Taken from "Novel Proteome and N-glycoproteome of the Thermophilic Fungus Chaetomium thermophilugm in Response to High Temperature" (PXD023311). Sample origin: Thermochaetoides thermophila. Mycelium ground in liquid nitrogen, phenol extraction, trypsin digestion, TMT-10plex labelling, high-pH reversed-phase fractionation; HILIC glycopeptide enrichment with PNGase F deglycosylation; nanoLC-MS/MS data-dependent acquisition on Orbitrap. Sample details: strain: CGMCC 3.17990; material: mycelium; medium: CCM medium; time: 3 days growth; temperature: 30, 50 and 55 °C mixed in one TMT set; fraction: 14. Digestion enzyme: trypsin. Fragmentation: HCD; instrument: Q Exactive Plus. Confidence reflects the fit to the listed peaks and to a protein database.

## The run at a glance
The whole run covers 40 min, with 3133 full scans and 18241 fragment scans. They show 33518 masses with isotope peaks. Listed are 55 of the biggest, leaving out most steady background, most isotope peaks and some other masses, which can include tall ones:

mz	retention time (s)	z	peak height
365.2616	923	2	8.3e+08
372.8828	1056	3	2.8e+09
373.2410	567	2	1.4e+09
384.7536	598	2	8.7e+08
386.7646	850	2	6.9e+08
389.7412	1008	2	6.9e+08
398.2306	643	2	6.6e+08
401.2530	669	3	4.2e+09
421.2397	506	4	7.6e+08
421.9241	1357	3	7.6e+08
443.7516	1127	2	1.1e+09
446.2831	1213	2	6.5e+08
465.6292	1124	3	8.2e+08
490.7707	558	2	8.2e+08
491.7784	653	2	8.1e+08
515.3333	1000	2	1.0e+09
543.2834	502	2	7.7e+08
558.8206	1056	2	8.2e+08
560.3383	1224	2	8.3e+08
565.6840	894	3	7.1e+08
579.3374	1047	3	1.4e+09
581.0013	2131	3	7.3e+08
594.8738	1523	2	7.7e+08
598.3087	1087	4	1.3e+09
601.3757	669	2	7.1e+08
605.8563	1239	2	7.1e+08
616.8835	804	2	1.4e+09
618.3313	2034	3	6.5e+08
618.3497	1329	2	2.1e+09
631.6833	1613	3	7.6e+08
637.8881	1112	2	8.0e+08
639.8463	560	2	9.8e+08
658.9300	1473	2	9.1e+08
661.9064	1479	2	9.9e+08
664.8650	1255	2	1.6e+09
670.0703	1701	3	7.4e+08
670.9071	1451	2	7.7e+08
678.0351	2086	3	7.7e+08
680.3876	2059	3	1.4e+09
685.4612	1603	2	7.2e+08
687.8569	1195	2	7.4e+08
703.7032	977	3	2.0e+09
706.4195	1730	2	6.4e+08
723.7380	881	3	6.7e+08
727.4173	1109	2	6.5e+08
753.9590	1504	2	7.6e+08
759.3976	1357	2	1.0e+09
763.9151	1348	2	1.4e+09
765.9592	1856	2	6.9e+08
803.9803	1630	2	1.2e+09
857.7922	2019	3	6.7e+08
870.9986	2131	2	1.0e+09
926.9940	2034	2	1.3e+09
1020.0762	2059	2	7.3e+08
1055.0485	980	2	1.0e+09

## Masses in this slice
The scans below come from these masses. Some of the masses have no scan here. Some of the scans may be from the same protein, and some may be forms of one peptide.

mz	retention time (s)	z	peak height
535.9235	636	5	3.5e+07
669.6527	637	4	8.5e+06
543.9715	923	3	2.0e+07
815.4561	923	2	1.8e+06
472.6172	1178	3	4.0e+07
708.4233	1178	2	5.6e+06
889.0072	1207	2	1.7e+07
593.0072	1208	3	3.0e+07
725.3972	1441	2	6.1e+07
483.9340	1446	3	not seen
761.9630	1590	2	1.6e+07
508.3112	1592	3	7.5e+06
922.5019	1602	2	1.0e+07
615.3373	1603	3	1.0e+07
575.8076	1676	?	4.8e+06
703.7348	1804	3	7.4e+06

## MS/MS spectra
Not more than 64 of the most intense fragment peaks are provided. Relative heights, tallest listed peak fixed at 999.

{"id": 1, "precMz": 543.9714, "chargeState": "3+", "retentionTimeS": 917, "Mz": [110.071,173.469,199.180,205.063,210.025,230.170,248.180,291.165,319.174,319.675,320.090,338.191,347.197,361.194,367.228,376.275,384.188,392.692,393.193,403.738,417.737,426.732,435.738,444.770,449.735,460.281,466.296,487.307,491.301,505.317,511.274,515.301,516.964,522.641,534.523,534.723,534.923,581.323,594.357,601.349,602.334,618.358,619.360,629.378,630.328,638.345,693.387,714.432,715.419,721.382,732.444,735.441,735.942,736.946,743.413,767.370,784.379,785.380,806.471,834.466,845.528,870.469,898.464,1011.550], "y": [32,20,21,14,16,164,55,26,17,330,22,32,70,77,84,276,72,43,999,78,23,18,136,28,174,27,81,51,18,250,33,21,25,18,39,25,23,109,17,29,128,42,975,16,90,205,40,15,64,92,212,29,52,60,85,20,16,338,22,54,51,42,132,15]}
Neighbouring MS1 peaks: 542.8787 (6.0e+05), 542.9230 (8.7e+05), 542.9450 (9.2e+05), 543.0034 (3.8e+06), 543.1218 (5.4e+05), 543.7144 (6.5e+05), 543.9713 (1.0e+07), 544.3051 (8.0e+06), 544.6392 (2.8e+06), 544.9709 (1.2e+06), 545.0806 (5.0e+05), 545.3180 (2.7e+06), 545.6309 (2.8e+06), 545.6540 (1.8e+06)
Peptide: (+229.16)-HVN(+0.98)GM(+15.99)LLNEK(+229.16) [0.99]
Source protein: Polyadenylate-binding protein (CTHT_0042990, G0SAP2, Chaetomium thermophilum)
Peak annotations: 376.275 is y1; 505.317 is y2; 619.360 is y3; 732.444 is y4; 845.528 is y5; 367.228 is b1; 466.296 is b2; 581.323 is b3; 291.165 is b3^2; 638.345 is b4; 319.675 is b4^2; 785.380 is b5; 393.193 is b5^2; 898.464 is b6; 449.735 is b6^2; 1011.550 is b7; 487.307 is y2-H2O; 601.349 is y3-H2O; 602.334 is y3-NH3; 714.432 is y4-H2O; 715.419 is y4-NH3; 721.382 is b5-CH4SO; 767.370 is b5-H2O; 384.188 is b5-H2O^2; 834.466 is b6-CH4SO; 870.469 is a6; 522.641 is precursor-CH4SO^3; 205.063 is int GM(+15.99); 320.090 is int N(+0.98)GM(+15.99); 110.071 is imm. H; 230.170 is tag ion

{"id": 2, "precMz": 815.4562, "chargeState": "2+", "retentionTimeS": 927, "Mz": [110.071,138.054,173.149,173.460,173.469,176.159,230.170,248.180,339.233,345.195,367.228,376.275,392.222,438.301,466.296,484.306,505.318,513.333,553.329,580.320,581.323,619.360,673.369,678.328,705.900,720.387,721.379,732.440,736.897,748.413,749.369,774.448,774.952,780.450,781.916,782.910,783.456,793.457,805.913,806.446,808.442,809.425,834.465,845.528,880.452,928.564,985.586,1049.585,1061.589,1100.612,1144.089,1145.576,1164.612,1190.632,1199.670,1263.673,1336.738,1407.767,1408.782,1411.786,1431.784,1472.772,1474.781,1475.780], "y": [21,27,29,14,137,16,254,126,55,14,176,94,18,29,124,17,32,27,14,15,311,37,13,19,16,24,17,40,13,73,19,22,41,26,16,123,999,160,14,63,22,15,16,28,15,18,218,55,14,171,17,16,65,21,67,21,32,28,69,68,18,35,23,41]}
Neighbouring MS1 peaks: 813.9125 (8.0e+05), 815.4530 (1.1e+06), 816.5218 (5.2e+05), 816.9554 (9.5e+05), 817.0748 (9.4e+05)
The same neutral mass as scan 1, at another charge and at about the same time. Recurring here: that scan's b1, b2, b3, y1, y2, y3, y4 and y5.
Peptide: (+229.16)-HVN(+0.98)GM(+15.99)LLNEK(+229.16) [0.99]
Source protein: Polyadenylate-binding protein (CTHT_0042990, G0SAP2, Chaetomium thermophilum)
Peak annotations: 376.275 is y1; 505.318 is y2; 619.360 is y3; 732.440 is y4; 845.528 is y5; 1049.585 is y7; 1164.612 is y8; 1263.673 is y9; 367.228 is b1; 466.296 is b2; 581.323 is b3; 928.564 is y6-CH4SO; 985.586 is y7-CH4SO; 1100.612 is y8-CH4SO; 721.379 is b5-CH4SO; 834.465 is b6-CH4SO; 880.452 is b6-H2O; 1061.589 is b8-CH4SO; 1190.632 is b9-CH4SO; 339.233 is a1; 438.301 is a2; 553.329 is a3; 783.456 is precursor-CH4SO^2; 806.446 is precursor-H2O^2; 110.071 is imm. H; 230.170 is tag ion

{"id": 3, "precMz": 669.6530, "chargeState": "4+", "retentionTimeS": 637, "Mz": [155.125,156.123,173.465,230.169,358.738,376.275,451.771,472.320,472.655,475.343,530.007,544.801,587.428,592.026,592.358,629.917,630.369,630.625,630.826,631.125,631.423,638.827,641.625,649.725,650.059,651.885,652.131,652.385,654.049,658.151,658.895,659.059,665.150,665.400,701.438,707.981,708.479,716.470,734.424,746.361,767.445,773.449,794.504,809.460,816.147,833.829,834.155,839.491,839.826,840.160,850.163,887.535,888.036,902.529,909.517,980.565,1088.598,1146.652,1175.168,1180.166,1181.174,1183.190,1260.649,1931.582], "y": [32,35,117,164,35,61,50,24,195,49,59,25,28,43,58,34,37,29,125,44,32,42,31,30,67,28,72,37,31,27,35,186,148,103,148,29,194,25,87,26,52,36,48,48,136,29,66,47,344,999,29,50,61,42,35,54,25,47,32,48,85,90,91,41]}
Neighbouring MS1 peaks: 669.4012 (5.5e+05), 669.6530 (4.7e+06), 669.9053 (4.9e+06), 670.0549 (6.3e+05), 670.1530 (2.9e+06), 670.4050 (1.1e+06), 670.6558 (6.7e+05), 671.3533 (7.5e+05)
Peptide: (+229.16)-K(+229.16)EGEGEGDK(+229.16)K(+229.16)PEVK(+229.16) [0.99]
Source protein: Polyadenylate-binding protein (CTHT_0042990, G0SAP2, Chaetomium thermophilum)
Peak annotations: 376.275 is y1; 475.343 is y2; 701.438 is y4; 708.479 is y6^2; 472.655 is y6^3; 794.504 is y8^2; 530.007 is y8^3; 887.535 is y10^2; 592.026 is y10^3; 980.565 is y12^2; 654.049 is y12^3; 587.428 is b1; 716.470 is b2; 358.738 is b2^2; 902.529 is b4; 451.771 is b4^2; 1088.598 is b6; 544.801 is b6^2; 1260.649 is b8; 630.826 is b8^2; 809.460 is b9^2; 659.059 is b10^3; 734.424 is b12^3; 767.445 is b13^3; 665.150 is precursor-H2O^4; 665.400 is precursor-NH3^4; 230.169 is tag ion; 592.358 is y10^3+i; 888.036 is y10^2+i

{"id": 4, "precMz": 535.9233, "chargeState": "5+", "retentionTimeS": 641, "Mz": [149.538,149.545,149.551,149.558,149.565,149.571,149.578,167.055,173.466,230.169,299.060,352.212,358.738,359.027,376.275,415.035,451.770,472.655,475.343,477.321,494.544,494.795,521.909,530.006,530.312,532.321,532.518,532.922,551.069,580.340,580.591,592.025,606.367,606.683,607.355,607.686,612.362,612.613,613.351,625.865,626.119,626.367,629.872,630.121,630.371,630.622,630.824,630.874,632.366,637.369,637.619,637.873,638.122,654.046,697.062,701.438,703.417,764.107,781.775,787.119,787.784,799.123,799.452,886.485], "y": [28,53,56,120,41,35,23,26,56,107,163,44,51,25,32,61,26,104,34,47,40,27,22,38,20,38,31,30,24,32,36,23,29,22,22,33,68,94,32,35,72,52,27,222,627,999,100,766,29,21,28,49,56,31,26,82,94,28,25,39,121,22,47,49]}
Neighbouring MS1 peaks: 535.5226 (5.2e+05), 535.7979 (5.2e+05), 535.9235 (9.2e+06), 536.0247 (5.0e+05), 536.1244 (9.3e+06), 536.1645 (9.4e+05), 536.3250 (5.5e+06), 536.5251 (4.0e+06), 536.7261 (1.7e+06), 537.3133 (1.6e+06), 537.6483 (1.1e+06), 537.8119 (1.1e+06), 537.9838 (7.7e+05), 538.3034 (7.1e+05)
Same neutral mass as scan 3, at another charge and at about the same time. Shared peaks include scan 3's b8^2, y1, y2, y4, y6^3, y8^3, y10^3 and y12^3.
Peptide: (+229.16)-K(+229.16)EGEGEGDK(+229.16)K(+229.16)PEVK(+229.16) [0.90]
Source protein: Polyadenylate-binding protein (CTHT_0042990, G0SAP2, Chaetomium thermophilum)
Peak annotations: 376.275 is y1; 475.343 is y2; 701.438 is y4; 472.655 is y6^3; 530.006 is y8^3; 592.025 is y10^3; 654.046 is y12^3; 697.062 is y13^3; 358.738 is b2^2; 451.770 is b4^2; 630.824 is b8^2; 532.321 is precursor-H2O^5; 532.518 is precursor-NH3^5; 230.169 is tag ion

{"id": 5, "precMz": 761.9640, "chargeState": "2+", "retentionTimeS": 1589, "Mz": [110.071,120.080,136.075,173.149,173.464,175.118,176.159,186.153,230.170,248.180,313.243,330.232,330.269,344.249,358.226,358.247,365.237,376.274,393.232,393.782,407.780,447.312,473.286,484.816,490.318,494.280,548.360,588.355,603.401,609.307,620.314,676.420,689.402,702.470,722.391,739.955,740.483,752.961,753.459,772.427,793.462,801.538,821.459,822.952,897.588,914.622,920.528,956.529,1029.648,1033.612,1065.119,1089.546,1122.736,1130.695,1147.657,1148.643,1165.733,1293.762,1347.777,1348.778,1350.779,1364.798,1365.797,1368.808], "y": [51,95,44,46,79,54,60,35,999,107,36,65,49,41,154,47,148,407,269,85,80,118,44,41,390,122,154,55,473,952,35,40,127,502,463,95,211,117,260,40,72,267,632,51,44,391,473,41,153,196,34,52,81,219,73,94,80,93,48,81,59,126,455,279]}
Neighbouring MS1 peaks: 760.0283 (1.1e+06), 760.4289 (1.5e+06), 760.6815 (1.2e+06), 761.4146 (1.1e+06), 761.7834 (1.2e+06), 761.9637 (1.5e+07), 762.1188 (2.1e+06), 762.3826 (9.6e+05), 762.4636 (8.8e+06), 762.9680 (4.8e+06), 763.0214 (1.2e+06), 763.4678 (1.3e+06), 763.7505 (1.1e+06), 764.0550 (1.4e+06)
Peptide: (+229.16)-YTDLVVLNK(+229.16) [0.99]
Source protein: Putative cytoplasm protein (CTHT_0061410, G0SFB0, Chaetomium thermophilum)
Peak annotations: 376.274 is y1; 490.318 is y2; 603.401 is y3; 702.470 is y4; 801.538 is y5; 914.622 is y6; 1029.648 is y7; 1130.695 is y8; 393.232 is b1; 494.280 is b2; 609.307 is b3; 722.391 is b4; 821.459 is b5; 920.528 is b6; 1033.612 is b7; 1147.657 is b8; 473.286 is y2-NH3; 897.588 is y6-NH3; 365.237 is a1; 793.462 is a5; 752.961 is precursor-H2O^2; 136.075 is imm. Y; 230.170 is tag ion

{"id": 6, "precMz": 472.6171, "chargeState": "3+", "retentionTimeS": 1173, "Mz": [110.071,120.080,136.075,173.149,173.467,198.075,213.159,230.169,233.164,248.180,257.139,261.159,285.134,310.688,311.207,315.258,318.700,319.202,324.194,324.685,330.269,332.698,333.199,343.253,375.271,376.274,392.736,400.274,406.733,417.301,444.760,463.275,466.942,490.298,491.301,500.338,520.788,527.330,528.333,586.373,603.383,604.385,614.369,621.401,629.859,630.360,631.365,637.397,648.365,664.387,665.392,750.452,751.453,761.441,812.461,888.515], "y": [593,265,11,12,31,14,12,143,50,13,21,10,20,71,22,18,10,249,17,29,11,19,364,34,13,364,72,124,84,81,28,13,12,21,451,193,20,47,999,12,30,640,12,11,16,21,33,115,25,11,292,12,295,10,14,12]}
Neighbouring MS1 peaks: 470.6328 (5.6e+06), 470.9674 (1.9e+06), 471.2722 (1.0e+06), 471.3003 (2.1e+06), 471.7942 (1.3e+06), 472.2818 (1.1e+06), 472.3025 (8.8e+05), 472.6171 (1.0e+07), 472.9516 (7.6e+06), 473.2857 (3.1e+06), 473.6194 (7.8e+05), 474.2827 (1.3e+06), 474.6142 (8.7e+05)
Peptide: (+229.16)-LGQHFLDK(+229.16) [0.99]
Source protein: Uricase (CTHT_0071370, G0SFM4, Chaetomium thermophilum)
Peak annotations: 376.274 is y1; 491.301 is y2; 604.385 is y3; 751.453 is y4; 888.515 is y5; 444.760 is y5^2; 343.253 is b1; 400.274 is b2; 528.333 is b3; 665.392 is b4; 333.199 is b4^2; 812.461 is b5; 406.733 is b5^2; 463.275 is b6^2; 520.788 is b7^2; 586.373 is y3-H2O; 648.365 is b4-NH3; 324.194 is b4-H2O^2; 324.685 is b4-NH3^2; 315.258 is a1; 500.338 is a3; 637.397 is a4; 466.942 is precursor-NH3^3; 233.164 is int FL-CO; 257.139 is int HF-CO; 261.159 is int FL; 285.134 is int HF; 110.071 is imm. H; 120.080 is imm. F; 230.169 is tag ion

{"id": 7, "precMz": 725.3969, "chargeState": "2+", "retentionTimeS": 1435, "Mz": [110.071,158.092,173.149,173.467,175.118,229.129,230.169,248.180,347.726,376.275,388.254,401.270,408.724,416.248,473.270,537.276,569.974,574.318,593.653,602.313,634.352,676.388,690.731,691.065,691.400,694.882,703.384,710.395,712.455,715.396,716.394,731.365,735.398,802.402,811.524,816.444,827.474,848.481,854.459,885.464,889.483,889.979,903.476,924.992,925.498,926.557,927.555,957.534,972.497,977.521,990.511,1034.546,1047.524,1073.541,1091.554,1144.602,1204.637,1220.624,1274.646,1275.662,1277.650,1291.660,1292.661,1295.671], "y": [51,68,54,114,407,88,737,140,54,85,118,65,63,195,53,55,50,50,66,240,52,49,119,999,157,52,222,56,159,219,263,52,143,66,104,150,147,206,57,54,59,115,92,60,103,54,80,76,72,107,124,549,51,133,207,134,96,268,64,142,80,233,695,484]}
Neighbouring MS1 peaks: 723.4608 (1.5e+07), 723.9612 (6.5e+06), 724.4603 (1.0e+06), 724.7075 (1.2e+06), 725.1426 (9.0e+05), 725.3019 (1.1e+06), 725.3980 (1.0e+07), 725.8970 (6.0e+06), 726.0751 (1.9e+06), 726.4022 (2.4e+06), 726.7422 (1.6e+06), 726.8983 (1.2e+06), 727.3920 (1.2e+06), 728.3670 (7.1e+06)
Peptide: (+229.16)-WGEITSSTLAR [0.99]
Source protein: Polyadenylate-binding protein (CTHT_0042990, G0SAP2, Chaetomium thermophilum)
Peak annotations: 175.118 is y1; 634.352 is y6; 735.398 is y7; 848.481 is y8; 977.521 is y9; 1034.546 is y10; 416.248 is b1; 473.270 is b2; 602.313 is b3; 715.396 is b4; 816.444 is b5; 903.476 is b6; 990.511 is b7; 1091.554 is b8; 1204.637 is b9; 158.092 is y1-NH3; 229.129 is y2-NH3; 885.464 is b6-H2O; 972.497 is b7-H2O; 1073.541 is b8-H2O; 388.254 is a1; 574.318 is a3; 716.394 is precursor-H2O^2; 230.169 is tag ion

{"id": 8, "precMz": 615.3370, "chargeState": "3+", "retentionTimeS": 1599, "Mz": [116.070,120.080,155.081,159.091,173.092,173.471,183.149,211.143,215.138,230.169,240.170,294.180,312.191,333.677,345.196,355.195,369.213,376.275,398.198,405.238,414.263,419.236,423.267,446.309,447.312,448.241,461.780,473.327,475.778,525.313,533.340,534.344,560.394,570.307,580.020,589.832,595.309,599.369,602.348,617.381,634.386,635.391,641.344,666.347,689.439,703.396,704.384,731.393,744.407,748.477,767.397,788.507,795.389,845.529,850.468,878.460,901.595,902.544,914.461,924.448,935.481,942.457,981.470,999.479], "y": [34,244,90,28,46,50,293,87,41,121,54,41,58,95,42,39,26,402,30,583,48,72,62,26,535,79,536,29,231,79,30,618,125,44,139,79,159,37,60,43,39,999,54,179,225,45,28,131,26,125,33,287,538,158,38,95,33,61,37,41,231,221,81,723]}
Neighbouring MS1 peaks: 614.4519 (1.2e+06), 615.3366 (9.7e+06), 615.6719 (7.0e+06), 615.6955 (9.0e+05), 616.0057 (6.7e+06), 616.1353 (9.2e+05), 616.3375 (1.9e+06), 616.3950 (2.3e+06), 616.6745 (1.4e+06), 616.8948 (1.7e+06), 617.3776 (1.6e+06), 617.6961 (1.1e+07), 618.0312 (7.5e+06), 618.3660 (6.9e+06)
Peptide: (+229.16)-AM(+15.99)FAEFGPITSAK(+229.16) [0.99]
Source protein: Polyadenylate-binding protein (CTHT_0042990, G0SAP2, Chaetomium thermophilum)
Peak annotations: 376.275 is y1; 447.312 is y2; 534.344 is y3; 635.391 is y4; 748.477 is y5; 845.529 is y6; 423.267 is y6^2; 902.544 is y7; 525.313 is y8^2; 589.832 is y9^2; 448.241 is b2; 595.309 is b3; 666.347 is b4; 795.389 is b5; 942.457 is b6; 999.479 is b7; 617.381 is y4-H2O; 414.263 is y6-H2O^2; 602.348 is b4-CH4SO; 731.393 is b5-CH4SO; 878.460 is b6-CH4SO; 924.448 is b6-H2O; 935.481 is b7-CH4SO; 981.470 is b7-H2O; 767.397 is a5; 914.461 is a6; 155.081 is int GP; 183.149 is int PI-CO; 211.143 is int PI; 215.138 is int IT; 294.180 is int PIT-H2O; 312.191 is int PIT; 369.213 is int GPIT; 120.080 is imm. F; 230.169 is tag ion

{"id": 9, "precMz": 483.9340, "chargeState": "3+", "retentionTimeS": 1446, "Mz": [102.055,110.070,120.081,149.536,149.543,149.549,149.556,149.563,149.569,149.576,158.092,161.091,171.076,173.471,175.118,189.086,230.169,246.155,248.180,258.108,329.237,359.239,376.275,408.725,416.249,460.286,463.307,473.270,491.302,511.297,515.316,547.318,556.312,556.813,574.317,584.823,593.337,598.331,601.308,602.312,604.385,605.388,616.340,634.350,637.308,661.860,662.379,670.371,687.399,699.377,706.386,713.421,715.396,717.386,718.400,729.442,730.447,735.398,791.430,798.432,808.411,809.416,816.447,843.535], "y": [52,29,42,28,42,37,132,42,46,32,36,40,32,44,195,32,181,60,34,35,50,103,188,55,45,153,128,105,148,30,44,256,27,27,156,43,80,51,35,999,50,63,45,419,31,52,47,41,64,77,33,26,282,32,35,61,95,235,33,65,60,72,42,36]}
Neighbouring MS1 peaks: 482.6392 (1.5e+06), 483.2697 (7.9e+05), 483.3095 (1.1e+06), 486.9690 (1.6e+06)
Same neutral mass as scan 7, at another charge and at about the same time. Recurring here: that scan's b1, b2, b3, b4, b5, y1, y6 and y7.
Peptide: (+229.16)-WGEITSSTLAR [0.99]
Source protein: Polyadenylate-binding protein (CTHT_0042990, G0SAP2, Chaetomium thermophilum)
Peak annotations: 175.118 is y1; 246.155 is y2; 359.239 is y3; 460.286 is y4; 547.318 is y5; 634.350 is y6; 735.398 is y7; 416.249 is b1; 473.270 is b2; 602.312 is b3; 715.396 is b4; 816.447 is b5; 158.092 is y1-NH3; 616.340 is y6-H2O; 717.386 is y7-H2O; 798.432 is b5-H2O; 574.317 is a3; 687.399 is a4; 161.091 is int TS-CO; 171.076 is int TS-H2O; 189.086 is int TS; 102.055 is imm. E; 230.169 is tag ion

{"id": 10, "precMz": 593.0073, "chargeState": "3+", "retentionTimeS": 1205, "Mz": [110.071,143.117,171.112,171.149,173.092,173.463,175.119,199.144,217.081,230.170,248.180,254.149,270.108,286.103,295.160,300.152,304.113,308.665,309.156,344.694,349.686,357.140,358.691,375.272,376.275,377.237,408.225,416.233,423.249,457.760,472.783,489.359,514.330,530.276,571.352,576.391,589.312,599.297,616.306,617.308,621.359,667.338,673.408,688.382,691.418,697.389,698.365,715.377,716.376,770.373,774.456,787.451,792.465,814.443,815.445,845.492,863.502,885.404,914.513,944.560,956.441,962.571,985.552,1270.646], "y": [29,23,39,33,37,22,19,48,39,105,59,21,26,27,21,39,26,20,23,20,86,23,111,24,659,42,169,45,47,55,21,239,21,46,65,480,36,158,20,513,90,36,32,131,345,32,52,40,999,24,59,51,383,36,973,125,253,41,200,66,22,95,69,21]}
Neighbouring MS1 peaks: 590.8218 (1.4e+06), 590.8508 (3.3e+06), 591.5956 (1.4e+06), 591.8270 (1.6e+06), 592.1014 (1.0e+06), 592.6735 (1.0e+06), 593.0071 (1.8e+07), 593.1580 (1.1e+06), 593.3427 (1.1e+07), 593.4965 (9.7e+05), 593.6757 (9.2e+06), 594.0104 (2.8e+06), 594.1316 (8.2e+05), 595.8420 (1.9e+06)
Peptide: (+229.16)-ADNSVVVATDSIK(+229.16) [0.99]
Source protein: Uricase (CTHT_0071370, G0SFM4, Chaetomium thermophilum)
Peak annotations: 376.275 is y1; 489.359 is y2; 576.391 is y3; 691.418 is y4; 792.465 is y5; 863.502 is y6; 962.571 is y7; 416.233 is b2; 530.276 is b3; 617.308 is b4; 716.376 is b5; 815.445 is b6; 914.513 is b7; 985.552 is b8; 673.408 is y4-H2O; 774.456 is y5-H2O; 845.492 is y6-H2O; 423.249 is y6-H2O^2; 944.560 is y7-H2O; 472.783 is y7-H2O^2; 599.297 is b4-H2O; 698.365 is b5-H2O; 1270.646 is b11-H2O; 589.312 is a4; 688.382 is a5; 787.451 is a6; 143.117 is int VA-CO; 171.112 is int VA; 171.149 is int VV-CO; 173.092 is int AT; 199.144 is int VV; 217.081 is int TD; 286.103 is int TDS-H2O; 304.113 is int TDS; 230.170 is tag ion

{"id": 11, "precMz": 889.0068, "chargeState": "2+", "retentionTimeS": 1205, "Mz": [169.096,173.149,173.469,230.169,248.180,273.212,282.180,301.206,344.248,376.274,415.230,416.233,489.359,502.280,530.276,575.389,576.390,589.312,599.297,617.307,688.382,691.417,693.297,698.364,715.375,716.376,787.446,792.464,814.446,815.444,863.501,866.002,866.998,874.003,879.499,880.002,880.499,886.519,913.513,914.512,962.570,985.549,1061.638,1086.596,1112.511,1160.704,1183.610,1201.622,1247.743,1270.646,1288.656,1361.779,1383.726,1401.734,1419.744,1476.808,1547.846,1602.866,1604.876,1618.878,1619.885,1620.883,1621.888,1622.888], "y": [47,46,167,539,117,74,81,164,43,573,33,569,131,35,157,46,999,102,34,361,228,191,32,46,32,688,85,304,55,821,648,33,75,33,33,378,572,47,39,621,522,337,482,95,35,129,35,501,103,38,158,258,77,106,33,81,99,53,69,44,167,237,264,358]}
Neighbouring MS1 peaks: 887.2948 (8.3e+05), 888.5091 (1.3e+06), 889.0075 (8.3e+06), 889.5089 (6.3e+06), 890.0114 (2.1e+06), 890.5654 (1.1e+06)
The same neutral mass as scan 10, at another charge and at about the same time. Recurring here: scan 10's b8, y1, y2, y3, y4, y5, y6 and y7.
Peptide: (+229.16)-ADNSVVVATDSIK(+229.16) [0.99]
Source protein: Uricase (CTHT_0071370, G0SFM4, Chaetomium thermophilum)
Peak annotations: 376.274 is y1; 489.359 is y2; 576.390 is y3; 691.417 is y4; 792.464 is y5; 863.501 is y6; 962.570 is y7; 1061.638 is y8; 1160.704 is y9; 1247.743 is y10; 1361.779 is y11; 1476.808 is y12; 301.206 is b1; 416.233 is b2; 530.276 is b3; 617.307 is b4; 716.376 is b5; 815.444 is b6; 914.512 is b7; 985.549 is b8; 1086.596 is b9; 1201.622 is b10; 1288.656 is b11; 1401.734 is b12; 599.297 is b4-H2O; 698.364 is b5-H2O; 1183.610 is b10-H2O; 1270.646 is b11-H2O; 1383.726 is b12-H2O; 273.212 is a1; 502.280 is a3; 589.312 is a4; 688.382 is a5; 787.446 is a6; 886.519 is a7; 880.002 is precursor-H2O^2; 880.499 is precursor-NH3^2; 230.169 is tag ion

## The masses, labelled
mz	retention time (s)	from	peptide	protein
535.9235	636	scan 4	(+229.16)-K(+229.16)EGEGEGDK(+229.16)K(+229.16)PEVK(+229.16)	Polyadenylate-binding protein (G0SAP2)
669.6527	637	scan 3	(+229.16)-K(+229.16)EGEGEGDK(+229.16)K(+229.16)PEVK(+229.16)	Polyadenylate-binding protein (G0SAP2)
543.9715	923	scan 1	(+229.16)-HVN(+0.98)GM(+15.99)LLNEK(+229.16)	Polyadenylate-binding protein (G0SAP2)
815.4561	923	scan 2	(+229.16)-HVN(+0.98)GM(+15.99)LLNEK(+229.16)	Polyadenylate-binding protein (G0SAP2)
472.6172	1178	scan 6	(+229.16)-LGQHFLDK(+229.16)	Uricase (G0SFM4)
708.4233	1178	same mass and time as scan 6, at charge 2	(+229.16)-LGQHFLDK(+229.16)	Uricase (G0SFM4)
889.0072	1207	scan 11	(+229.16)-ADNSVVVATDSIK(+229.16)	Uricase (G0SFM4)
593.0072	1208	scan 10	(+229.16)-ADNSVVVATDSIK(+229.16)	Uricase (G0SFM4)
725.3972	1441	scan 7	(+229.16)-WGEITSSTLAR	Polyadenylate-binding protein (G0SAP2)
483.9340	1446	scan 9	(+229.16)-WGEITSSTLAR	Polyadenylate-binding protein (G0SAP2)
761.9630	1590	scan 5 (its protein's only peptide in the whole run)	(+229.16)-YTDLVVLNK(+229.16)	Putative cytoplasm protein (G0SFB0) (rests on one peptide)
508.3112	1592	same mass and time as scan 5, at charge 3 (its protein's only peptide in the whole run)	(+229.16)-YTDLVVLNK(+229.16)	Putative cytoplasm protein (G0SFB0) (rests on one peptide)
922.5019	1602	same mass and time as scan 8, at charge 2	(+229.16)-AM(+15.99)FAEFGPITSAK(+229.16)	Polyadenylate-binding protein (G0SAP2)
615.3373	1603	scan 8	(+229.16)-AM(+15.99)FAEFGPITSAK(+229.16)	Polyadenylate-binding protein (G0SAP2)
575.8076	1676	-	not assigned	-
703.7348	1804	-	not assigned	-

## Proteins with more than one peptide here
- Scans 1, 2, 3, 4, 7, 8 and 9: 4 peptides of Polyadenylate-binding protein (CTHT_0042990, G0SAP2, Chaetomium thermophilum). These scans cover residues 215-224, 272-282, 370-382 and 411-424 of its 777 residues.
- Scans 6, 10 and 11: 2 peptides of Uricase (CTHT_0071370, G0SFM4, Chaetomium thermophilum). These scans cover residues 50-62 and 84-91 of its 295 residues.